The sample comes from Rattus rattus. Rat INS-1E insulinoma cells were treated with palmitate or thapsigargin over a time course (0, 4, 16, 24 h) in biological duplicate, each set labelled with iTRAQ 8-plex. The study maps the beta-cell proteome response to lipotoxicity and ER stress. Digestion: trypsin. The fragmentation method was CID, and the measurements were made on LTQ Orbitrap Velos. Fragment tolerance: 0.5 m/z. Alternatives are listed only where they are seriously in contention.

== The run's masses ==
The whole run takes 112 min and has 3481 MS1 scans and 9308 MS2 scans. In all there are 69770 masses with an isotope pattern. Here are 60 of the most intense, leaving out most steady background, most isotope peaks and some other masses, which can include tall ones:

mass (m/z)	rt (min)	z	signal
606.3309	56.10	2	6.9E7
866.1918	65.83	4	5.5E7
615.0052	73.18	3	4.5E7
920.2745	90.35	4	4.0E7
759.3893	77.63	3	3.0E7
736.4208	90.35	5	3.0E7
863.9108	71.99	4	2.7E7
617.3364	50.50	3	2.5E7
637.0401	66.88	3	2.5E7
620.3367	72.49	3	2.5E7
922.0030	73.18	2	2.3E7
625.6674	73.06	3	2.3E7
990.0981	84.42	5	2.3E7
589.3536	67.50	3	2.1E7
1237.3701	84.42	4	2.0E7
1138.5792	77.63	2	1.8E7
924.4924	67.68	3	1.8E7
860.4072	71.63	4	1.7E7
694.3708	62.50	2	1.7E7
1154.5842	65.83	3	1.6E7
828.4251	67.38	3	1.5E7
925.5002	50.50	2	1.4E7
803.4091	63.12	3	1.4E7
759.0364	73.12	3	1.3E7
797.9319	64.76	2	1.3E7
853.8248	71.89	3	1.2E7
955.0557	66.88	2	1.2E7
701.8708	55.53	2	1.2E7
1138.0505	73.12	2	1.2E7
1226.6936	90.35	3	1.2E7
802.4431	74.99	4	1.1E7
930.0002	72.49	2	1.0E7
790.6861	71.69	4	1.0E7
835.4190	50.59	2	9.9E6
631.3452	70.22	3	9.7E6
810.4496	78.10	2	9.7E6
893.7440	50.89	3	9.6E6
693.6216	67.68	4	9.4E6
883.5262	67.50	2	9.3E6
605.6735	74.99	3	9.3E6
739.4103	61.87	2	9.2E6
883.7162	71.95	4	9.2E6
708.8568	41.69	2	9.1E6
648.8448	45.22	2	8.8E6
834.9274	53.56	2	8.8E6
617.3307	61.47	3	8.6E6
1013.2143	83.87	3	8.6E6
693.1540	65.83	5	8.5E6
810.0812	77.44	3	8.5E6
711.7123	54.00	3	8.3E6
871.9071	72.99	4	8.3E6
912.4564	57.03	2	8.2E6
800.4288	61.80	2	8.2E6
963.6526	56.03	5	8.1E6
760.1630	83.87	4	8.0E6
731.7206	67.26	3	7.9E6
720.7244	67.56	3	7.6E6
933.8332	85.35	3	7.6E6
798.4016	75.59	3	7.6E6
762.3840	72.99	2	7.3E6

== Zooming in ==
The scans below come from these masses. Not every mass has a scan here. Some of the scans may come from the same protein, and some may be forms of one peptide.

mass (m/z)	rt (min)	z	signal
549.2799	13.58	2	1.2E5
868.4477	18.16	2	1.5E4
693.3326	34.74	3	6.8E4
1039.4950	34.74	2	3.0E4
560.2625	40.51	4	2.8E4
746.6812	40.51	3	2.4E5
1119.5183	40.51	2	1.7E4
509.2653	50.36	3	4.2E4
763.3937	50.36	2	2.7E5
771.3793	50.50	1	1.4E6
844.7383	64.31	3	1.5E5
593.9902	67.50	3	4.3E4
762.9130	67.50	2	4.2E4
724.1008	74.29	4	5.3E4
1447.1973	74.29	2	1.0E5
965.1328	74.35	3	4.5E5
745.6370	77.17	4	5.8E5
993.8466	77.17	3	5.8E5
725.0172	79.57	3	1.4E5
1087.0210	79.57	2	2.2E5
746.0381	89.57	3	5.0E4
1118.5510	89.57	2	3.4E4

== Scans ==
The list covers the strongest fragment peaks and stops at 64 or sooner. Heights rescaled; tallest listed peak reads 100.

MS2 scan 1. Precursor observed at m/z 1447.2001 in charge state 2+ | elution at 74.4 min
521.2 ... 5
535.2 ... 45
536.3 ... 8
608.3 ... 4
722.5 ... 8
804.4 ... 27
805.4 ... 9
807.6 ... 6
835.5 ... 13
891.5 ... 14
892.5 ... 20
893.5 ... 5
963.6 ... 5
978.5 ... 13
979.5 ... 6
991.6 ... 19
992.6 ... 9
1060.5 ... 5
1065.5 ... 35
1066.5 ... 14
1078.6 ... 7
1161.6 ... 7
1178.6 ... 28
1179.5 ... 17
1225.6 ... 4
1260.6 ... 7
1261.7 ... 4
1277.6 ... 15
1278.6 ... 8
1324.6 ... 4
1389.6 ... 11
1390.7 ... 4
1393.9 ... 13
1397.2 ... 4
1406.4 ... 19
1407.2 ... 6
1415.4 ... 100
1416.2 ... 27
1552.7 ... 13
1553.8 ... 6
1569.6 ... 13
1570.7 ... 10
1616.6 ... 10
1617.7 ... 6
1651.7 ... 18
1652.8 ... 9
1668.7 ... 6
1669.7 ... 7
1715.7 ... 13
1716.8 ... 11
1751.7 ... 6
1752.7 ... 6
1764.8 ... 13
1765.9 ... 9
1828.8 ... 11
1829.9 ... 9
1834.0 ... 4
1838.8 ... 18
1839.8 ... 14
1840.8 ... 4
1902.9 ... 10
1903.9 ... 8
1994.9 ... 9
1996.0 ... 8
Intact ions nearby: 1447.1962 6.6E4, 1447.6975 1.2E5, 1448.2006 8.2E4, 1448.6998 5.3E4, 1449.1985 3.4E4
Possible identities:
  [iTRAQ8plex]-SESGGLGVSM[Oxidation]VEYVLSSSPGDSC[Carbamidomethyl]LR, near certain
Source protein: Pumilio homolog 1 (Pum1, A6ISP6, Rattus norvegicus)
Fragment annotation:
521.2 ... 5 "b2"
535.2 ... 45 "y4"
536.3 ... 8 "y4 iso1"
608.3 ... 4 "b3"
722.5 ... 8 "b5"
804.4 ... 27 "y7"
805.4 ... 9 "y7 iso1"
807.6 ... 6 "a6"
835.5 ... 13 "b6"
891.5 ... 14 "y8"
892.5 ... 20 "b7"
893.5 ... 5 "b7 iso1"
963.6 ... 5 "a8"
978.5 ... 13 "y9"
979.5 ... 6 "y9 iso1"
991.6 ... 19 "b8"
992.6 ... 9 "b8 iso1"
1060.5 ... 5 "b9-H2O"
1065.5 ... 35 "y10"
1066.5 ... 14 "y10 iso1"
1078.6 ... 7 "b9"
1161.6 ... 7 "y11-NH3"
1178.6 ... 28 "y11"
1179.5 ... 17 "y11 iso1"
1225.6 ... 4 "b10"
1260.6 ... 7 "y12-NH3"
1261.7 ... 4 "y12-NH3 iso1"
1277.6 ... 15 "y12"
1278.6 ... 8 "y12 iso1"
1324.6 ... 4 "b11"
1389.6 ... 11 "n/a"
1390.7 ... 4 "n/a"
1393.9 ... 13 "n/a"
1397.2 ... 4 "n/a"
1406.4 ... 19 "n/a"
1407.2 ... 6 "n/a"
1415.4 ... 100 "n/a"
1416.2 ... 27 "n/a"
1552.7 ... 13 "y14-NH3"
1553.8 ... 6 "y14-NH3 iso1"
1569.6 ... 13 "y14"
1570.7 ... 10 "y14 iso1"
1616.6 ... 10 "n/a"
1617.7 ... 6 "n/a"
1651.7 ... 18 "y15-NH3"
1652.8 ... 9 "y15-NH3 iso1"
1668.7 ... 6 "y15"
1669.7 ... 7 "y15 iso1"
1715.7 ... 13 "n/a"
1716.8 ... 11 "n/a"
1751.7 ... 6 "n/a"
1752.7 ... 6 "n/a"
1764.8 ... 13 "n/a"
1765.9 ... 9 "n/a"
1828.8 ... 11 "b15"
1829.9 ... 9 "b15 iso1"
1834.0 ... 4 "n/a"
1838.8 ... 18 "n/a"
1839.8 ... 14 "n/a"
1840.8 ... 4 "n/a"
1902.9 ... 10 "y17"
1903.9 ... 8 "y17 iso1"
1994.9 ... 9 "n/a"
1996.0 ... 8 "n/a"

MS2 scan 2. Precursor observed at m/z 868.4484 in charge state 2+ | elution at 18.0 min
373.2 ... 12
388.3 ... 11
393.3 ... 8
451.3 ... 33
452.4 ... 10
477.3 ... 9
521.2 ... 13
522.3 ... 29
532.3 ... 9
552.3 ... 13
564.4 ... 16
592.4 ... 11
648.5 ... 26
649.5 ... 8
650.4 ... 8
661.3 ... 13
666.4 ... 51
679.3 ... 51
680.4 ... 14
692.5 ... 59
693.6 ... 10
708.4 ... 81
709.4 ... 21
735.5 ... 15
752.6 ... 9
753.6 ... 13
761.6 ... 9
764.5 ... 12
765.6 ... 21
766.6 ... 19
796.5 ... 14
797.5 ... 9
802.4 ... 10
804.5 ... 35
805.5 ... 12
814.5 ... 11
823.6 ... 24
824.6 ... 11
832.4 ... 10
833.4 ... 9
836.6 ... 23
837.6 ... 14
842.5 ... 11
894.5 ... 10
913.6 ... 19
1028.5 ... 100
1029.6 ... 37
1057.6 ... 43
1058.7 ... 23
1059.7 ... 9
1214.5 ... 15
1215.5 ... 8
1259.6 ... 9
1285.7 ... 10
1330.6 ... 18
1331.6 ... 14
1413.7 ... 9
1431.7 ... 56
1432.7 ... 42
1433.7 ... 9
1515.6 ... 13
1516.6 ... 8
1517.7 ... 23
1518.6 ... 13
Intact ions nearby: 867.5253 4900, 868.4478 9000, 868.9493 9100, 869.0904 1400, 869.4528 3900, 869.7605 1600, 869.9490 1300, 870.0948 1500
Possible identities:
  [iTRAQ8plex]-TASDYADGEAK[iTRAQ8plex], near certain
Source protein: E3 SUMO-protein ligase RanBP2 (Ranbp2, A0A8I5YC36, Rattus norvegicus)
Fragment annotation:
373.2 ... 12 "n/a"
388.3 ... 11 "n/a"
393.3 ... 8 "n/a"
451.3 ... 33 "y1"
452.4 ... 10 "y1 iso1"
477.3 ... 9 "b2"
521.2 ... 13 "n/a"
522.3 ... 29 "y2"
532.3 ... 9 "n/a"
552.3 ... 13 "n/a"
564.4 ... 16 "b3"
592.4 ... 11 "n/a"
648.5 ... 26 "n/a"
649.5 ... 8 "n/a"
650.4 ... 8 "n/a"
661.3 ... 13 "b4-H2O"
666.4 ... 51 "n/a"
679.3 ... 51 "b4"
680.4 ... 14 "b4 iso1"
692.5 ... 59 "n/a"
693.6 ... 10 "n/a"
708.4 ... 81 "y4"
709.4 ... 21 "y4 iso1"
735.5 ... 15 "n/a"
752.6 ... 9 "n/a"
753.6 ... 13 "n/a"
761.6 ... 9 "n/a"
764.5 ... 12 "n/a"
765.6 ... 21 "n/a"
766.6 ... 19 "n/a"
796.5 ... 14 "n/a"
797.5 ... 9 "n/a"
802.4 ... 10 "n/a"
804.5 ... 35 "n/a"
805.5 ... 12 "n/a"
814.5 ... 11 "n/a"
823.6 ... 24 "n/a"
824.6 ... 11 "n/a"
832.4 ... 10 "n/a"
833.4 ... 9 "n/a"
836.6 ... 23 "n/a"
837.6 ... 14 "n/a"
842.5 ... 11 "b5"
894.5 ... 10 "y6"
913.6 ... 19 "b6"
1028.5 ... 100 "b7"
1029.6 ... 37 "b7 iso1"
1057.6 ... 43 "y7"
1058.7 ... 23 "y7 iso1"
1059.7 ... 9 "n/a"
1214.5 ... 15 "b9"
1215.5 ... 8 "b9 iso1"
1259.6 ... 9 "y9"
1285.7 ... 10 "b10"
1330.6 ... 18 "y10"
1331.6 ... 14 "y10 iso1"
1413.7 ... 9 "n/a"
1431.7 ... 56 "n/a"
1432.7 ... 42 "n/a"
1433.7 ... 9 "n/a"
1515.6 ... 13 "n/a"
1516.6 ... 8 "n/a"
1517.7 ... 23 "n/a"
1518.6 ... 13 "n/a"

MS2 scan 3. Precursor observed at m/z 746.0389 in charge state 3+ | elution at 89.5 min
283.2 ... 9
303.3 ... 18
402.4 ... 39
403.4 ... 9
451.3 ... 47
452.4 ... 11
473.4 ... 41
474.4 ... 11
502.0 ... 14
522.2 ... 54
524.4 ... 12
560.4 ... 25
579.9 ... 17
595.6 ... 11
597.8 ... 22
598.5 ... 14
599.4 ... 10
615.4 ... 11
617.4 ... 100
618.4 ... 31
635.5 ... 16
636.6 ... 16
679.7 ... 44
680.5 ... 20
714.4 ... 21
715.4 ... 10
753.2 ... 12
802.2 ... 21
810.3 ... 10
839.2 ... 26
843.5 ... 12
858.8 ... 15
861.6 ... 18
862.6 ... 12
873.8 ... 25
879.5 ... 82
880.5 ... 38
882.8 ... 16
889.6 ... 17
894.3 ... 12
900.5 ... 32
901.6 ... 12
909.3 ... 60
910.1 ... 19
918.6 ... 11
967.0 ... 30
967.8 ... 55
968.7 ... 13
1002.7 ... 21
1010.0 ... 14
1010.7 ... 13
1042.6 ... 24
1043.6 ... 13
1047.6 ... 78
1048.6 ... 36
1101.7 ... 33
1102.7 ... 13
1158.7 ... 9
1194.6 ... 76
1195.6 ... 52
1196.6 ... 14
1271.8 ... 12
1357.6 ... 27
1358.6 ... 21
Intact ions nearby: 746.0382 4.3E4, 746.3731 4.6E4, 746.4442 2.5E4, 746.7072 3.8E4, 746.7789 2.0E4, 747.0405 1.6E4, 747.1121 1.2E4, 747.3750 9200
Possible identities:
  [iTRAQ8plex]-FLDYGFFYFDGSAVQR, near certain
Source protein: Synaptojanin-1 (Synj1, Q62910, Rattus norvegicus)
Fragment annotation:
283.2 ... 9 "n/a"
303.3 ... 18 "y2"
402.4 ... 39 "y3"
403.4 ... 9 "y3 iso1"
451.3 ... 47 "n/a"
452.4 ... 11 "n/a"
473.4 ... 41 "y4"
474.4 ... 11 "y4 iso1"
502.0 ... 14 "n/a"
522.2 ... 54 "y9++"
524.4 ... 12 "n/a"
560.4 ... 25 "y5"
579.9 ... 17 "n/a"
595.6 ... 11 "y10++"
597.8 ... 22 "n/a"
598.5 ... 14 "n/a"
599.4 ... 10 "n/a"
615.4 ... 11 "n/a"
617.4 ... 100 "y6"
618.4 ... 31 "y6 iso1"
635.5 ... 16 "n/a"
636.6 ... 16 "n/a"
679.7 ... 44 "b8++"
680.5 ... 20 "n/a"
714.4 ... 21 "y7-H2O"
715.4 ... 10 "y7-H2O iso1"
753.2 ... 12 "b9++"
802.2 ... 21 "n/a"
810.3 ... 10 "b10++"
839.2 ... 26 "b11++"
843.5 ... 12 "b4"
858.8 ... 15 "n/a"
861.6 ... 18 "n/a"
862.6 ... 12 "n/a"
873.8 ... 25 "n/a"
879.5 ... 82 "y8"
880.5 ... 38 "y8 iso1"
882.8 ... 16 "b12++"
889.6 ... 17 "n/a"
894.3 ... 12 "n/a"
900.5 ... 32 "b5"
901.6 ... 12 "b5 iso1"
909.3 ... 60 "b13-H2O++"
910.1 ... 19 "n/a"
918.6 ... 11 "n/a"
967.0 ... 30 "n/a"
967.8 ... 55 "b14++"
968.7 ... 13 "n/a"
1002.7 ... 21 "n/a"
1010.0 ... 14 "n/a"
1010.7 ... 13 "n/a"
1042.6 ... 24 "y9"
1043.6 ... 13 "y9 iso1"
1047.6 ... 78 "b6"
1048.6 ... 36 "b6 iso1"
1101.7 ... 33 "n/a"
1102.7 ... 13 "n/a"
1158.7 ... 9 "n/a"
1194.6 ... 76 "b7"
1195.6 ... 52 "b7 iso1"
1196.6 ... 14 "n/a"
1271.8 ... 12 "n/a"
1357.6 ... 27 "b8"
1358.6 ... 21 "b8 iso1"

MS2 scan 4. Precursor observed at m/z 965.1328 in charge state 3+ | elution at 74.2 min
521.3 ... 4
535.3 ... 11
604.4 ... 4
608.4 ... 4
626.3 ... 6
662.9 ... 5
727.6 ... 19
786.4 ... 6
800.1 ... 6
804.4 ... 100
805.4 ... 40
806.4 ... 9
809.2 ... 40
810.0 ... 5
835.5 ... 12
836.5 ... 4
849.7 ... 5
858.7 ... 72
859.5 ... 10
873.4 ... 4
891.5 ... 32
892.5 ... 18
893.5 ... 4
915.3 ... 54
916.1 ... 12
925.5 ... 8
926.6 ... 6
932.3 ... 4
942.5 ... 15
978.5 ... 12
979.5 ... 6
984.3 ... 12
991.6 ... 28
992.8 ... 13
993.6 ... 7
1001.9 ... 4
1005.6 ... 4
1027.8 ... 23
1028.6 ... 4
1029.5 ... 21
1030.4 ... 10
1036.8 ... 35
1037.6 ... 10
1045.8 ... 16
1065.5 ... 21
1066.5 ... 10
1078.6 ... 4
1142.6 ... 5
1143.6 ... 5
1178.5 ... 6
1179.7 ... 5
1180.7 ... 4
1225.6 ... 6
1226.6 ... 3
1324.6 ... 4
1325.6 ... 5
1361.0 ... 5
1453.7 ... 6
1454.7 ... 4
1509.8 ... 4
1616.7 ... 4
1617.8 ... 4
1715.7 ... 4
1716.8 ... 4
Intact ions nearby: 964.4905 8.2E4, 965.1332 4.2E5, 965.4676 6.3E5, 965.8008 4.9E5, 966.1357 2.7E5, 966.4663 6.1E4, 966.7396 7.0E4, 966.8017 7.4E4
The same neutral mass as scan 1, at another charge and at about the same time. Recurring here: that scan's b10, b11, y4, y7, y8, y9, y10 and y11.
Possible identities:
  [iTRAQ8plex]-SESGGLGVSM[Oxidation]VEYVLSSSPGDSC[Carbamidomethyl]LR, near certain
Source protein: Pumilio homolog 1 (Pum1, A6ISP6, Rattus norvegicus)
Fragment annotation:
521.3 ... 4 "b2"
535.3 ... 11 "y4"
604.4 ... 4 "n/a"
608.4 ... 4 "b3"
626.3 ... 6 "n/a"
662.9 ... 5 "n/a"
727.6 ... 19 "b12++"
786.4 ... 6 "y7-H2O"
800.1 ... 6 "b13-H2O++"
804.4 ... 100 "y7"
805.4 ... 40 "y7 iso1"
806.4 ... 9 "n/a"
809.2 ... 40 "b13++"
810.0 ... 5 "n/a"
835.5 ... 12 "b6"
836.5 ... 4 "b6 iso1"
849.7 ... 5 "n/a"
858.7 ... 72 "b14++"
859.5 ... 10 "n/a"
873.4 ... 4 "y8-H2O"
891.5 ... 32 "y8"
892.5 ... 18 "n/a"
893.5 ... 4 "n/a"
915.3 ... 54 "b15++"
916.1 ... 12 "n/a"
925.5 ... 8 "n/a"
926.6 ... 6 "n/a"
932.3 ... 4 "n/a"
942.5 ... 15 "n/a"
978.5 ... 12 "y9"
979.5 ... 6 "y9 iso1"
984.3 ... 12 "n/a"
991.6 ... 28 "b8"
992.8 ... 13 "b8 iso1"
993.6 ... 7 "n/a"
1001.9 ... 4 "n/a"
1005.6 ... 4 "n/a"
1027.8 ... 23 "n/a"
1028.6 ... 4 "n/a"
1029.5 ... 21 "n/a"
1030.4 ... 10 "n/a"
1036.8 ... 35 "b18-H2O++"
1037.6 ... 10 "n/a"
1045.8 ... 16 "b18++"
1065.5 ... 21 "y10"
1066.5 ... 10 "y10 iso1"
1078.6 ... 4 "b9"
1142.6 ... 5 "n/a"
1143.6 ... 5 "n/a"
1178.5 ... 6 "y11"
1179.7 ... 5 "y11 iso1"
1180.7 ... 4 "n/a"
1225.6 ... 6 "b10"
1226.6 ... 3 "b10 iso1"
1324.6 ... 4 "b11"
1325.6 ... 5 "n/a"
1361.0 ... 5 "n/a"
1453.7 ... 6 "b12"
1454.7 ... 4 "b12 iso1"
1509.8 ... 4 "n/a"
1616.7 ... 4 "b13"
1617.8 ... 4 "b13 iso1"
1715.7 ... 4 "n/a"
1716.8 ... 4 "n/a"

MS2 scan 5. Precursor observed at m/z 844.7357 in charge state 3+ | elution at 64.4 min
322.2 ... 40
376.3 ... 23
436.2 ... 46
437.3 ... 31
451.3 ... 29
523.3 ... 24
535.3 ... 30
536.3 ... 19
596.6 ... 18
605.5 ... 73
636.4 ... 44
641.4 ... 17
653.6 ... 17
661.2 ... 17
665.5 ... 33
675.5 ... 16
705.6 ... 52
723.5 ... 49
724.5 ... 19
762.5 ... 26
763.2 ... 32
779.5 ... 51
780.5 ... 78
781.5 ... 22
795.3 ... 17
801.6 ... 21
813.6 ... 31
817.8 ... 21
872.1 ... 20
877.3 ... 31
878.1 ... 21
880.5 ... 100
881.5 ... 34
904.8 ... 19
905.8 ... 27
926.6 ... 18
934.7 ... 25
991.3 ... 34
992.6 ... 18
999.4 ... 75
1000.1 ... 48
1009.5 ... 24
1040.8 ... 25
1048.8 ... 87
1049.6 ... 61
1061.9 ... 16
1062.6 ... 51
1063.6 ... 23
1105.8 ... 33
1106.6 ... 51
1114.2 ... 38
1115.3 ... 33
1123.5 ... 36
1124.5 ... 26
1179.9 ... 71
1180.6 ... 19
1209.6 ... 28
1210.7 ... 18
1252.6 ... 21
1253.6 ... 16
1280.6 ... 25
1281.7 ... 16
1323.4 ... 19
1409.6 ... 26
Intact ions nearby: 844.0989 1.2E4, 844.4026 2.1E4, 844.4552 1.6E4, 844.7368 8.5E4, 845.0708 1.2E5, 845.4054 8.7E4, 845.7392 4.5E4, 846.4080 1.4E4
Possible identities:
  [iTRAQ8plex]-AM[Oxidation]LSGPGQFAENETNEVN[Deamidated]FR, likely
  [iTRAQ8plex]-AM[Oxidation]LSGPGQFAENETN[Deamidated]EVNFR, long shot
Source protein: Elongin-C (Eloc, P83941, Rattus norvegicus)
Fragment annotation, assuming the first:
322.2 ... 40 "y2"
376.3 ... 23 "b1"
436.2 ... 46 "n/a"
437.3 ... 31 "y3"
451.3 ... 29 "n/a"
523.3 ... 24 "b2"
535.3 ... 30 "n/a"
536.3 ... 19 "n/a"
596.6 ... 18 "n/a"
605.5 ... 73 "n/a"
636.4 ... 44 "b3"
641.4 ... 17 "n/a"
653.6 ... 17 "y11-H2O++"
661.2 ... 17 "n/a"
665.5 ... 33 "y5"
675.5 ... 16 "n/a"
705.6 ... 52 "b11++"
723.5 ... 49 "b4"
724.5 ... 19 "b4 iso1"
762.5 ... 26 "b12++ or b5-H2O"
763.2 ... 32 "n/a"
779.5 ... 51 "y6"
780.5 ... 78 "b5"
781.5 ... 22 "b5 iso1"
795.3 ... 17 "n/a"
801.6 ... 21 "n/a"
813.6 ... 31 "n/a"
817.8 ... 21 "n/a"
872.1 ... 20 "n/a"
877.3 ... 31 "y15++ or b14++"
878.1 ... 21 "n/a"
880.5 ... 100 "y7"
881.5 ... 34 "y7 iso1"
904.8 ... 19 "n/a"
905.8 ... 27 "y16++"
926.6 ... 18 "n/a"
934.7 ... 25 "b15++"
991.3 ... 34 "n/a"
992.6 ... 18 "n/a"
999.4 ... 75 "b16++"
1000.1 ... 48 "n/a"
1009.5 ... 24 "y8"
1040.8 ... 25 "n/a"
1048.8 ... 87 "b17++"
1049.6 ... 61 "n/a"
1061.9 ... 16 "n/a"
1062.6 ... 51 "b8"
1063.6 ... 23 "b8 iso1"
1105.8 ... 33 "n/a"
1106.6 ... 51 "n/a"
1114.2 ... 38 "n/a"
1115.3 ... 33 "n/a"
1123.5 ... 36 "y9"
1124.5 ... 26 "y9 iso1"
1179.9 ... 71 "b19++"
1180.6 ... 19 "n/a"
1209.6 ... 28 "b9"
1210.7 ... 18 "b9 iso1"
1252.6 ... 21 "y10"
1253.6 ... 16 "y10 iso1"
1280.6 ... 25 "b10"
1281.7 ... 16 "b10 iso1"
1323.4 ... 19 "n/a"
1409.6 ... 26 "n/a"

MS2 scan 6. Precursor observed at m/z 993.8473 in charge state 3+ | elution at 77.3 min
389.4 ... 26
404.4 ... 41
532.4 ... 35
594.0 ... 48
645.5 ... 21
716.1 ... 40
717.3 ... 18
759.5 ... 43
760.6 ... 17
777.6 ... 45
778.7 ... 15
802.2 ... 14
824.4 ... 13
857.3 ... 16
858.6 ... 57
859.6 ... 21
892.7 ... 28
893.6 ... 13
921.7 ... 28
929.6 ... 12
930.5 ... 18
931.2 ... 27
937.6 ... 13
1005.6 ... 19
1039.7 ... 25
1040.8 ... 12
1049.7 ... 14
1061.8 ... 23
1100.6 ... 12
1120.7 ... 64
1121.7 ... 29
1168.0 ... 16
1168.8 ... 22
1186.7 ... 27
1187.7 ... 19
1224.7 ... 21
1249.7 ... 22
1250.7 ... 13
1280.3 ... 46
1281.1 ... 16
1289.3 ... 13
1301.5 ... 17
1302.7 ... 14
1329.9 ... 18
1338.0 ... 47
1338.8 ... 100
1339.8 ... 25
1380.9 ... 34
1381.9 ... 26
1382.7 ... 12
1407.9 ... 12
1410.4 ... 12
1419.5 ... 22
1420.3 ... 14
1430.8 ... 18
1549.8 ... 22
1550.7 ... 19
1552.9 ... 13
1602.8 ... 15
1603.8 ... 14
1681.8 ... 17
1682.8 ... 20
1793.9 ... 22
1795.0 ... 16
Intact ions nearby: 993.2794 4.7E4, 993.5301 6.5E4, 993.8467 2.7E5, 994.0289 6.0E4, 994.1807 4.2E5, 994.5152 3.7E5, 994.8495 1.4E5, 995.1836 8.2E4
Possible identities:
  [iTRAQ8plex]-VQLNVFDEQGDEDFFDLK[iTRAQ8plex]GR, near certain
Source protein: Protein diaphanous homolog 1 (Diaph1, F1M775, Rattus norvegicus)
Fragment annotation:
389.4 ... 26 "y4++"
404.4 ... 41 "b1"
532.4 ... 35 "b2"
594.0 ... 48 "y7++"
645.5 ... 21 "b3"
716.1 ... 40 "y9++"
717.3 ... 18 "n/a"
759.5 ... 43 "b4"
760.6 ... 17 "n/a"
777.6 ... 45 "y4"
778.7 ... 15 "y4 iso1"
802.2 ... 14 "y11++"
824.4 ... 13 "n/a"
857.3 ... 16 "n/a"
858.6 ... 57 "b5"
859.6 ... 21 "b5 iso1"
892.7 ... 28 "y5"
893.6 ... 13 "y5 iso1"
921.7 ... 28 "n/a"
929.6 ... 12 "n/a"
930.5 ... 18 "y13++"
931.2 ... 27 "n/a"
937.6 ... 13 "n/a"
1005.6 ... 19 "b6"
1039.7 ... 25 "y6"
1040.8 ... 12 "y6 iso1"
1049.7 ... 14 "n/a"
1061.8 ... 23 "y15++"
1100.6 ... 12 "n/a"
1120.7 ... 64 "b7"
1121.7 ... 29 "b7 iso1"
1168.0 ... 16 "y17++"
1168.8 ... 22 "n/a"
1186.7 ... 27 "y7"
1187.7 ... 19 "y7 iso1"
1224.7 ... 21 "y18++"
1249.7 ... 22 "b8"
1250.7 ... 13 "b8 iso1"
1280.3 ... 46 "n/a"
1281.1 ... 16 "n/a"
1289.3 ... 13 "n/a"
1301.5 ... 17 "n/a"
1302.7 ... 14 "n/a"
1329.9 ... 18 "n/a"
1338.0 ... 47 "n/a"
1338.8 ... 100 "n/a"
1339.8 ... 25 "n/a"
1380.9 ... 34 "n/a"
1381.9 ... 26 "n/a"
1382.7 ... 12 "n/a"
1407.9 ... 12 "n/a"
1410.4 ... 12 "n/a"
1419.5 ... 22 "n/a"
1420.3 ... 14 "n/a"
1430.8 ... 18 "y9"
1549.8 ... 22 "b11"
1550.7 ... 19 "b11 iso1"
1552.9 ... 13 "n/a"
1602.8 ... 15 "y11"
1603.8 ... 14 "y11 iso1"
1681.8 ... 17 "n/a"
1682.8 ... 20 "n/a"
1793.9 ... 22 "b13"
1795.0 ... 16 "b13 iso1"

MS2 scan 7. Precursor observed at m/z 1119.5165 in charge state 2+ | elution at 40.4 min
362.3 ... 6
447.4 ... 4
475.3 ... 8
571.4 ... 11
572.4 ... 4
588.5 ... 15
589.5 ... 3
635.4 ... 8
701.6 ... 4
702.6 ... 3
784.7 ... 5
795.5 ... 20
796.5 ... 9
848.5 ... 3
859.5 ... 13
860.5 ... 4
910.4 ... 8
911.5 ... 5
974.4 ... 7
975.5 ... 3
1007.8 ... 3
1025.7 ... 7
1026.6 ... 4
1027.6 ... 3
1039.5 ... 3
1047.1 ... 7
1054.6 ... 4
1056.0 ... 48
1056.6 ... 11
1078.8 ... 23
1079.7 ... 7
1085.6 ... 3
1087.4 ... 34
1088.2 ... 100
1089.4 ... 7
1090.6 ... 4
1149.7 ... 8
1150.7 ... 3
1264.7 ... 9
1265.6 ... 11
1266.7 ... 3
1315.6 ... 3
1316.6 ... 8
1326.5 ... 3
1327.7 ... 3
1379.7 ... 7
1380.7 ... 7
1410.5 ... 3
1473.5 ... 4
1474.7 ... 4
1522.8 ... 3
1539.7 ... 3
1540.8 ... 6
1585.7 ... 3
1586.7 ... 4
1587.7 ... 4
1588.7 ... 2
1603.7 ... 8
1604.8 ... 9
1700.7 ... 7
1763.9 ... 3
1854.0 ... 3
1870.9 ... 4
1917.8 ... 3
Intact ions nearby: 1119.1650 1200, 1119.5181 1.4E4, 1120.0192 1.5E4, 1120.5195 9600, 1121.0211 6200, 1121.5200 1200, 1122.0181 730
Possible identities:
  [iTRAQ8plex]-GIIIM[Oxidation]GEDDDSHPSEM[Oxidation]R, near certain
Source protein: PITH domain-containing protein 1 (Pithd1, A0A8I6AJ04, Rattus norvegicus)
Fragment annotation:
362.3 ... 6 "b1"
447.4 ... 4 "a2"
475.3 ... 8 "b2"
571.4 ... 11 "b3-NH3"
572.4 ... 4 "b3-NH3 iso1"
588.5 ... 15 "b3"
589.5 ... 3 "b3 iso1"
635.4 ... 8 "y5"
701.6 ... 4 "b4"
702.6 ... 3 "b4 iso1"
784.7 ... 5 "n/a"
795.5 ... 20 "n/a"
796.5 ... 9 "n/a"
848.5 ... 3 "b5"
859.5 ... 13 "y7"
860.5 ... 4 "y7 iso1"
910.4 ... 8 "n/a"
911.5 ... 5 "n/a"
974.4 ... 7 "y8"
975.5 ... 3 "y8 iso1"
1007.8 ... 3 "n/a"
1025.7 ... 7 "n/a"
1026.6 ... 4 "n/a"
1027.6 ... 3 "n/a"
1039.5 ... 3 "n/a"
1047.1 ... 7 "n/a"
1054.6 ... 4 "n/a"
1056.0 ... 48 "n/a"
1056.6 ... 11 "n/a"
1078.8 ... 23 "n/a"
1079.7 ... 7 "n/a"
1085.6 ... 3 "n/a"
1087.4 ... 34 "n/a"
1088.2 ... 100 "n/a"
1089.4 ... 7 "n/a"
1090.6 ... 4 "n/a"
1149.7 ... 8 "b8"
1150.7 ... 3 "b8 iso1"
1264.7 ... 9 "b9"
1265.6 ... 11 "n/a"
1266.7 ... 3 "n/a"
1315.6 ... 3 "y11-H2O"
1316.6 ... 8 "n/a"
1326.5 ... 3 "n/a"
1327.7 ... 3 "n/a"
1379.7 ... 7 "b10"
1380.7 ... 7 "n/a"
1410.5 ... 3 "n/a"
1473.5 ... 4 "n/a"
1474.7 ... 4 "n/a"
1522.8 ... 3 "n/a"
1539.7 ... 3 "n/a"
1540.8 ... 6 "n/a"
1585.7 ... 3 "b12-H2O"
1586.7 ... 4 "b12-NH3"
1587.7 ... 4 "b12-NH3 iso1"
1588.7 ... 2 "n/a"
1603.7 ... 8 "b12"
1604.8 ... 9 "b12 iso1"
1700.7 ... 7 "b13"
1763.9 ... 3 "y15"
1854.0 ... 3 "n/a"
1870.9 ... 4 "n/a"
1917.8 ... 3 "n/a"

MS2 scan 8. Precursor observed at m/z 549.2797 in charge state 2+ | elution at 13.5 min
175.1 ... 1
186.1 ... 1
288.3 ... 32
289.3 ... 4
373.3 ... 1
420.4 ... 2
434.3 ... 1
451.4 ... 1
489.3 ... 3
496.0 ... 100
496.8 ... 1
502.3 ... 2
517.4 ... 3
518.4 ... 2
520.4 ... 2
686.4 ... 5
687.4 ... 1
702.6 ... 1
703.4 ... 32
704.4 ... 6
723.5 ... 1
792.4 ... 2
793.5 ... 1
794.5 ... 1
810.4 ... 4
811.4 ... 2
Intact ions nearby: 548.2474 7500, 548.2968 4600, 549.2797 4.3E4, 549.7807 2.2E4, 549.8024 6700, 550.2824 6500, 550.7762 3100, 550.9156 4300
Possible identities:
  [iTRAQ8plex]-DGMDTVR, toss-up
Source protein: E3 SUMO-protein ligase RanBP2 (Ranbp2, A0A8I5YC36, Rattus norvegicus), if the peptide is right
Fragment annotation:
175.1 ... 1 "n/a"
186.1 ... 1 "n/a"
288.3 ... 32 "n/a"
289.3 ... 4 "n/a"
373.3 ... 1 "n/a"
420.4 ... 2 "b1"
434.3 ... 1 "n/a"
451.4 ... 1 "n/a"
489.3 ... 3 "n/a"
496.0 ... 100 "n/a"
496.8 ... 1 "n/a"
502.3 ... 2 "n/a"
517.4 ... 3 "n/a"
518.4 ... 2 "n/a"
520.4 ... 2 "n/a"
686.4 ... 5 "n/a"
687.4 ... 1 "n/a"
702.6 ... 1 "n/a"
703.4 ... 32 "n/a"
704.4 ... 6 "n/a"
723.5 ... 1 "n/a"
792.4 ... 2 "n/a"
793.5 ... 1 "n/a"
794.5 ... 1 "n/a"
810.4 ... 4 "n/a"
811.4 ... 2 "n/a"

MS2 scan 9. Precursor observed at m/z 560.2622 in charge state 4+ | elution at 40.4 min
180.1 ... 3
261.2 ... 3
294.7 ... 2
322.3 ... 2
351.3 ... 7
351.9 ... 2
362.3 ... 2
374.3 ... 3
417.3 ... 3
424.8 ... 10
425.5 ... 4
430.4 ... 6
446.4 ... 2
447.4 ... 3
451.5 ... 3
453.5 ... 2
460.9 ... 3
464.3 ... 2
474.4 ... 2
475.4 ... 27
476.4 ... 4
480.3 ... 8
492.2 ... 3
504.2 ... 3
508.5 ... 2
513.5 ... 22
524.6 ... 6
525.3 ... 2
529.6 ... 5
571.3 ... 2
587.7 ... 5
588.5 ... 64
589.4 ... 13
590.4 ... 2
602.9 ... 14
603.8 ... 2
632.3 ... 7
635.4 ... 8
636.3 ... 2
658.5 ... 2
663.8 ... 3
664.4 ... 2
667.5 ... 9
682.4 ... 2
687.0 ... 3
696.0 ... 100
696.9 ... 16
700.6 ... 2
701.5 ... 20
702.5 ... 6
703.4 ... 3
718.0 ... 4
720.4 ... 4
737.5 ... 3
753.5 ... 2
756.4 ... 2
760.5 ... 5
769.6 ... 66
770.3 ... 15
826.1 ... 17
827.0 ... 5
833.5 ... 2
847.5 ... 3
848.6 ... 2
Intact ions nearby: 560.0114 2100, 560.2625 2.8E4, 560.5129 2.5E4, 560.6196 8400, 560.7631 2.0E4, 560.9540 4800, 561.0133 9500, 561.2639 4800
Same neutral mass as scan 7, in a different charge state and at about the same time. Shared peaks include scan 7's b1, b2, b3, b4 and y5.
Possible identities:
  [iTRAQ8plex]-GIIIM[Oxidation]GEDDDSHPSEM[Oxidation]R, near certain
Source protein: PITH domain-containing protein 1 (Pithd1, A0A8I6AJ04, Rattus norvegicus)
Fragment annotation:
180.1 ... 3 "n/a"
261.2 ... 3 "n/a"
294.7 ... 2 "n/a"
322.3 ... 2 "n/a"
351.3 ... 7 "n/a"
351.9 ... 2 "n/a"
362.3 ... 2 "b1"
374.3 ... 3 "n/a"
417.3 ... 3 "n/a"
424.8 ... 10 "b5++"
425.5 ... 4 "n/a"
430.4 ... 6 "n/a"
446.4 ... 2 "n/a"
447.4 ... 3 "a2"
451.5 ... 3 "n/a"
453.5 ... 2 "n/a"
460.9 ... 3 "n/a"
464.3 ... 2 "n/a"
474.4 ... 2 "n/a"
475.4 ... 27 "b2"
476.4 ... 4 "b2 iso1"
480.3 ... 8 "n/a"
492.2 ... 3 "n/a"
504.2 ... 3 "n/a"
508.5 ... 2 "n/a"
513.5 ... 22 "y13+++"
524.6 ... 6 "n/a"
525.3 ... 2 "n/a"
529.6 ... 5 "n/a"
571.3 ... 2 "n/a"
587.7 ... 5 "n/a"
588.5 ... 64 "b3"
589.4 ... 13 "b3 iso1"
590.4 ... 2 "n/a"
602.9 ... 14 "y10++"
603.8 ... 2 "n/a"
632.3 ... 7 "n/a"
635.4 ... 8 "y5"
636.3 ... 2 "y5 iso1"
658.5 ... 2 "n/a"
663.8 ... 3 "n/a"
664.4 ... 2 "n/a"
667.5 ... 9 "y11++"
682.4 ... 2 "n/a"
687.0 ... 3 "n/a"
696.0 ... 100 "y12++"
696.9 ... 16 "n/a"
700.6 ... 2 "n/a"
701.5 ... 20 "b4"
702.5 ... 6 "b4 iso1"
703.4 ... 3 "n/a"
718.0 ... 4 "n/a"
720.4 ... 4 "n/a"
737.5 ... 3 "n/a"
753.5 ... 2 "n/a"
756.4 ... 2 "n/a"
760.5 ... 5 "n/a"
769.6 ... 66 "y13++"
770.3 ... 15 "n/a"
826.1 ... 17 "y14++"
827.0 ... 5 "n/a"
833.5 ... 2 "n/a"
847.5 ... 3 "n/a"
848.6 ... 2 "n/a"

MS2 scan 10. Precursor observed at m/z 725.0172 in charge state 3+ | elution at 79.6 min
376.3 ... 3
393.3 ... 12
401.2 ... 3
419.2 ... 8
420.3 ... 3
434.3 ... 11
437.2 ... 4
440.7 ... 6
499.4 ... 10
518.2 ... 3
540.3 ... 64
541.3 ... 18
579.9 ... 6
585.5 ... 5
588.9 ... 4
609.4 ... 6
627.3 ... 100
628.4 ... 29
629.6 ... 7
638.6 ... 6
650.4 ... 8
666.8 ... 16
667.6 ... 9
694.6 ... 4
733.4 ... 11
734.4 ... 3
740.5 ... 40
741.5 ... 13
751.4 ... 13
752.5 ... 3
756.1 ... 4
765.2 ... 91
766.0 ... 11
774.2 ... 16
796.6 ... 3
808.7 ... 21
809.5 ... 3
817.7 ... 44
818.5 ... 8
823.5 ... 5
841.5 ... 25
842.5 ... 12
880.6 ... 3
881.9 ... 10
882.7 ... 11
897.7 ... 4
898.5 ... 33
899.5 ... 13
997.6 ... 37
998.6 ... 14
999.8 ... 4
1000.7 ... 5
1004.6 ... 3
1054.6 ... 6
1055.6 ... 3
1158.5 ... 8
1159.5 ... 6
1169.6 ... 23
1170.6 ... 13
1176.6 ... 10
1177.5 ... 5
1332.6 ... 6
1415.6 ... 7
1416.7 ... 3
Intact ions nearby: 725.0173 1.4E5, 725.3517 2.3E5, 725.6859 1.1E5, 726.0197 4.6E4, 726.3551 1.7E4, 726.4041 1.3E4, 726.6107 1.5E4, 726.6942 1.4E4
Possible identities:
  [iTRAQ8plex]-ESETFVGDYTLSFW[Dioxidation]R, very likely
Source protein: 1-phosphatidylinositol 4,5-bisphosphate phosphodiesterase gamma-1 (Plcg1, P10686, Rattus norvegicus)
Fragment annotation:
376.3 ... 3 "n/a"
393.3 ... 12 "y2"
401.2 ... 3 "n/a"
419.2 ... 8 "n/a"
420.3 ... 3 "n/a"
434.3 ... 11 "b1"
437.2 ... 4 "n/a"
440.7 ... 6 "n/a"
499.4 ... 10 "b6++"
518.2 ... 3 "n/a"
540.3 ... 64 "y3"
541.3 ... 18 "y3 iso1"
579.9 ... 6 "y9-H2O++"
585.5 ... 5 "b8++"
588.9 ... 4 "y9++"
609.4 ... 6 "y4-H2O"
627.3 ... 100 "y4"
628.4 ... 29 "y4 iso1"
629.6 ... 7 "n/a"
638.6 ... 6 "y10++"
650.4 ... 8 "b3"
666.8 ... 16 "b9++"
667.6 ... 9 "n/a"
694.6 ... 4 "n/a"
733.4 ... 11 "b4-H2O"
734.4 ... 3 "b4-H2O iso1"
740.5 ... 40 "y5"
741.5 ... 13 "y5 iso1"
751.4 ... 13 "b4"
752.5 ... 3 "b4 iso1"
756.1 ... 4 "n/a"
765.2 ... 91 "b11-H2O++"
766.0 ... 11 "n/a"
774.2 ... 16 "b11++"
796.6 ... 3 "n/a"
808.7 ... 21 "b12-H2O++"
809.5 ... 3 "n/a"
817.7 ... 44 "b12++"
818.5 ... 8 "n/a"
823.5 ... 5 "y6-H2O"
841.5 ... 25 "y6"
842.5 ... 12 "y6 iso1"
880.6 ... 3 "b5-H2O"
881.9 ... 10 "n/a"
882.7 ... 11 "n/a"
897.7 ... 4 "n/a"
898.5 ... 33 "b5"
899.5 ... 13 "b5 iso1"
997.6 ... 37 "b6"
998.6 ... 14 "b6 iso1"
999.8 ... 4 "n/a"
1000.7 ... 5 "n/a"
1004.6 ... 3 "y7"
1054.6 ... 6 "b7"
1055.6 ... 3 "b7 iso1"
1158.5 ... 8 "n/a"
1159.5 ... 6 "n/a"
1169.6 ... 23 "b8"
1170.6 ... 13 "b8 iso1"
1176.6 ... 10 "y9"
1177.5 ... 5 "y9 iso1"
1332.6 ... 6 "b9"
1415.6 ... 7 "n/a"
1416.7 ... 3 "n/a"

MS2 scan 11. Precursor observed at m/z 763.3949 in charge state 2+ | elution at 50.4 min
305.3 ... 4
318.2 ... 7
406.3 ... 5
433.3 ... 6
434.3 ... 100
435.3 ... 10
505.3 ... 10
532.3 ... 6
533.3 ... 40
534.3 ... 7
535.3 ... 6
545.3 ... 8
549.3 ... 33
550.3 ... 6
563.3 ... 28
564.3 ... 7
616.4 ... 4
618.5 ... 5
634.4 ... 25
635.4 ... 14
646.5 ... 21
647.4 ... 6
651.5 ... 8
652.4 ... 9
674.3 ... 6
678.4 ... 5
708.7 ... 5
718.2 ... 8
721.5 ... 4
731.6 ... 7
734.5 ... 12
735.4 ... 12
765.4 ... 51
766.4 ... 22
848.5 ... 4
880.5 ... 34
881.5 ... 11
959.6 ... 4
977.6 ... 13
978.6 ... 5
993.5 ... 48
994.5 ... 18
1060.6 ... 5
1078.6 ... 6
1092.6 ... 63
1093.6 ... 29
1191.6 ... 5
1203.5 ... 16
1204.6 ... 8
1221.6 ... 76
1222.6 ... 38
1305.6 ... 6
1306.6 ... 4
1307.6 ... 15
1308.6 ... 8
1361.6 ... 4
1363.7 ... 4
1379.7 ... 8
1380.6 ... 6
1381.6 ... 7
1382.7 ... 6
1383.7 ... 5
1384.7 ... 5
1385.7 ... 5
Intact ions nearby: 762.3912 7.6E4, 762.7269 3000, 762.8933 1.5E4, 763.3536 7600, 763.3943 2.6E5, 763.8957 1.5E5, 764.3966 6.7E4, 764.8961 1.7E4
Possible identities:
  [iTRAQ8plex]-EVLDSETLC[Carbamidomethyl]R, near certain
Source protein: Serine/threonine-protein kinase STK11 (Stk11, D4AE59, Rattus norvegicus)
Fragment annotation:
305.3 ... 4 "n/a"
318.2 ... 7 "y2-NH3"
406.3 ... 5 "a1"
433.3 ... 6 "n/a"
434.3 ... 100 "b1"
435.3 ... 10 "b1 iso1"
505.3 ... 10 "a2"
532.3 ... 6 "y4-NH3"
533.3 ... 40 "b2"
534.3 ... 7 "b2 iso1"
535.3 ... 6 "n/a"
545.3 ... 8 "n/a"
549.3 ... 33 "y4"
550.3 ... 6 "y4 iso1"
563.3 ... 28 "n/a"
564.3 ... 7 "n/a"
616.4 ... 4 "n/a"
618.5 ... 5 "a3"
634.4 ... 25 "n/a"
635.4 ... 14 "n/a"
646.5 ... 21 "b3"
647.4 ... 6 "b3 iso1"
651.5 ... 8 "n/a"
652.4 ... 9 "n/a"
674.3 ... 6 "n/a"
678.4 ... 5 "y5"
708.7 ... 5 "n/a"
718.2 ... 8 "n/a"
721.5 ... 4 "n/a"
731.6 ... 7 "n/a"
734.5 ... 12 "n/a"
735.4 ... 12 "n/a"
765.4 ... 51 "y6"
766.4 ... 22 "y6 iso1"
848.5 ... 4 "b5"
880.5 ... 34 "y7"
881.5 ... 11 "y7 iso1"
959.6 ... 4 "b6-H2O"
977.6 ... 13 "b6"
978.6 ... 5 "b6 iso1"
993.5 ... 48 "y8"
994.5 ... 18 "y8 iso1"
1060.6 ... 5 "b7-H2O"
1078.6 ... 6 "b7"
1092.6 ... 63 "y9"
1093.6 ... 29 "y9 iso1"
1191.6 ... 5 "b8"
1203.5 ... 16 "n/a"
1204.6 ... 8 "n/a"
1221.6 ... 76 "n/a"
1222.6 ... 38 "n/a"
1305.6 ... 6 "n/a"
1306.6 ... 4 "n/a"
1307.6 ... 15 "n/a"
1308.6 ... 8 "n/a"
1361.6 ... 4 "n/a"
1363.7 ... 4 "n/a"
1379.7 ... 8 "n/a"
1380.6 ... 6 "n/a"
1381.6 ... 7 "n/a"
1382.7 ... 6 "n/a"
1383.7 ... 5 "n/a"
1384.7 ... 5 "n/a"
1385.7 ... 5 "n/a"

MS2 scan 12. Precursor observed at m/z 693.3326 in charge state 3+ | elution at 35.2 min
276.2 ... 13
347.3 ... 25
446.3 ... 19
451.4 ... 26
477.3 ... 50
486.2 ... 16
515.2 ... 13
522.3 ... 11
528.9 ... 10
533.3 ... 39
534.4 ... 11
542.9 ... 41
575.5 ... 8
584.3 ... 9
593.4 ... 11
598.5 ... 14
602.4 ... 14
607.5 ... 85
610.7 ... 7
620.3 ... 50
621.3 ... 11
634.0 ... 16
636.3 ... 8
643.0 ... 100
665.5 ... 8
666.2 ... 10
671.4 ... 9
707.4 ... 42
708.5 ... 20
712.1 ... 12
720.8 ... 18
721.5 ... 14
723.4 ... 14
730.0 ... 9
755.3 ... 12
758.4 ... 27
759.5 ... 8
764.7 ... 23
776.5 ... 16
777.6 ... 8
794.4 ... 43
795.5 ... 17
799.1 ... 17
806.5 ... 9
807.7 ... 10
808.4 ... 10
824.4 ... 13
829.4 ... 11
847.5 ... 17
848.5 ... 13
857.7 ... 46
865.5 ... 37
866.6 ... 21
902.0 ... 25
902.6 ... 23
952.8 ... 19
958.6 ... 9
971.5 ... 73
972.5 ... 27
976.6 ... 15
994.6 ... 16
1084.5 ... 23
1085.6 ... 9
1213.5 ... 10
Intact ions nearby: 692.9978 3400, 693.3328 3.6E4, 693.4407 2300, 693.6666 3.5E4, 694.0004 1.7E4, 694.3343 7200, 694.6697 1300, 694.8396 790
Possible identities:
  [iTRAQ8plex]-SDSETM[Oxidation]IEASSSSVATR, near certain
Source protein: DNA (cytosine-5)-methyltransferase 1 (Dnmt1, Q9Z330, Rattus norvegicus)
Fragment annotation:
276.2 ... 13 "y2"
347.3 ... 25 "y3"
446.3 ... 19 "y4"
451.4 ... 26 "n/a"
477.3 ... 50 "n/a"
486.2 ... 16 "n/a"
515.2 ... 13 "n/a"
522.3 ... 11 "n/a"
528.9 ... 10 "n/a"
533.3 ... 39 "y5"
534.4 ... 11 "y5 iso1"
542.9 ... 41 "b7++"
575.5 ... 8 "n/a"
584.3 ... 9 "n/a"
593.4 ... 11 "n/a"
598.5 ... 14 "b8-H2O++"
602.4 ... 14 "y6-H2O"
607.5 ... 85 "b8++"
610.7 ... 7 "n/a"
620.3 ... 50 "y6"
621.3 ... 11 "y6 iso1"
634.0 ... 16 "b9-H2O++"
636.3 ... 8 "n/a"
643.0 ... 100 "b9++"
665.5 ... 8 "n/a"
666.2 ... 10 "n/a"
671.4 ... 9 "n/a"
707.4 ... 42 "y7"
708.5 ... 20 "y7 iso1"
712.1 ... 12 "n/a"
720.8 ... 18 "n/a"
721.5 ... 14 "n/a"
723.4 ... 14 "b4"
730.0 ... 9 "b11++"
755.3 ... 12 "n/a"
758.4 ... 27 "n/a"
759.5 ... 8 "n/a"
764.7 ... 23 "n/a"
776.5 ... 16 "y8-H2O"
777.6 ... 8 "y8-H2O iso1"
794.4 ... 43 "y8"
795.5 ... 17 "y8 iso1"
799.1 ... 17 "n/a"
806.5 ... 9 "b5-H2O"
807.7 ... 10 "n/a"
808.4 ... 10 "n/a"
824.4 ... 13 "b5"
829.4 ... 11 "n/a"
847.5 ... 17 "y9-H2O"
848.5 ... 13 "n/a"
857.7 ... 46 "b14-H2O++"
865.5 ... 37 "y9"
866.6 ... 21 "n/a"
902.0 ... 25 "b15++"
902.6 ... 23 "n/a"
952.8 ... 19 "b16++"
958.6 ... 9 "n/a"
971.5 ... 73 "b6"
972.5 ... 27 "b6 iso1"
976.6 ... 15 "y10-H2O"
994.6 ... 16 "y10"
1084.5 ... 23 "b7"
1085.6 ... 9 "b7 iso1"
1213.5 ... 10 "n/a"

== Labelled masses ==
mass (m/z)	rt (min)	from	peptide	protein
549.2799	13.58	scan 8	[iTRAQ8plex]-DGMDTVR (uncertain)	Ranbp2, if the peptide is right
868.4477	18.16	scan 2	[iTRAQ8plex]-TASDYADGEAK[iTRAQ8plex]	Ranbp2
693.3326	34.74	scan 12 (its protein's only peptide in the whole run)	[iTRAQ8plex]-SDSETM[Oxidation]IEASSSSVATR	Dnmt1 (rests on one peptide)
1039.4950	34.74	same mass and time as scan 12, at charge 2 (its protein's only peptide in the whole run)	[iTRAQ8plex]-SDSETM[Oxidation]IEASSSSVATR	Dnmt1 (rests on one peptide)
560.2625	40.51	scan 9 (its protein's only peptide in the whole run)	[iTRAQ8plex]-GIIIM[Oxidation]GEDDDSHPSEM[Oxidation]R	Pithd1 (rests on one peptide)
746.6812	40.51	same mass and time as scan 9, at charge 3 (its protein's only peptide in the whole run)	[iTRAQ8plex]-GIIIM[Oxidation]GEDDDSHPSEM[Oxidation]R	Pithd1 (rests on one peptide)
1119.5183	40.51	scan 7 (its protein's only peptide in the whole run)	[iTRAQ8plex]-GIIIM[Oxidation]GEDDDSHPSEM[Oxidation]R	Pithd1 (rests on one peptide)
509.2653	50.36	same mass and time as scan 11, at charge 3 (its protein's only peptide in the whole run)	[iTRAQ8plex]-EVLDSETLC[Carbamidomethyl]R	Stk11 (rests on one peptide)
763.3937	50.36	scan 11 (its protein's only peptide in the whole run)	[iTRAQ8plex]-EVLDSETLC[Carbamidomethyl]R	Stk11 (rests on one peptide)
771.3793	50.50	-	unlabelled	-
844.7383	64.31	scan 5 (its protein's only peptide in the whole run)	[iTRAQ8plex]-AM[Oxidation]LSGPGQFAENETNEVN[Deamidated]FR (site uncertain)	Eloc (rests on one peptide)
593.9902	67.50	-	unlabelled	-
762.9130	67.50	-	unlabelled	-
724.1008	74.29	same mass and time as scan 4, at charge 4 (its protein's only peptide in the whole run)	[iTRAQ8plex]-SESGGLGVSM[Oxidation]VEYVLSSSPGDSC[Carbamidomethyl]LR	Pum1 (rests on one peptide)
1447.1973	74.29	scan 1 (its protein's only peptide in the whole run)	[iTRAQ8plex]-SESGGLGVSM[Oxidation]VEYVLSSSPGDSC[Carbamidomethyl]LR	Pum1 (rests on one peptide)
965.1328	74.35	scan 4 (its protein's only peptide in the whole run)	[iTRAQ8plex]-SESGGLGVSM[Oxidation]VEYVLSSSPGDSC[Carbamidomethyl]LR	Pum1 (rests on one peptide)
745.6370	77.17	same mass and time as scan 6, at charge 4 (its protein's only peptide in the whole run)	[iTRAQ8plex]-VQLNVFDEQGDEDFFDLK[iTRAQ8plex]GR	Diaph1 (rests on one peptide)
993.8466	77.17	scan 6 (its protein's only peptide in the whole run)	[iTRAQ8plex]-VQLNVFDEQGDEDFFDLK[iTRAQ8plex]GR	Diaph1 (rests on one peptide)
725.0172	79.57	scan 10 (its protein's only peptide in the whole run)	[iTRAQ8plex]-ESETFVGDYTLSFW[Dioxidation]R	Plcg1 (rests on one peptide)
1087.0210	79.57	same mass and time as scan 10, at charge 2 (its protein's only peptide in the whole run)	[iTRAQ8plex]-ESETFVGDYTLSFW[Dioxidation]R	Plcg1 (rests on one peptide)
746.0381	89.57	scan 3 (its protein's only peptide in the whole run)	[iTRAQ8plex]-FLDYGFFYFDGSAVQR	Synj1 (rests on one peptide)
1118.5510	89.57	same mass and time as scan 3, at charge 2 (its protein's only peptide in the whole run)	[iTRAQ8plex]-FLDYGFFYFDGSAVQR	Synj1 (rests on one peptide)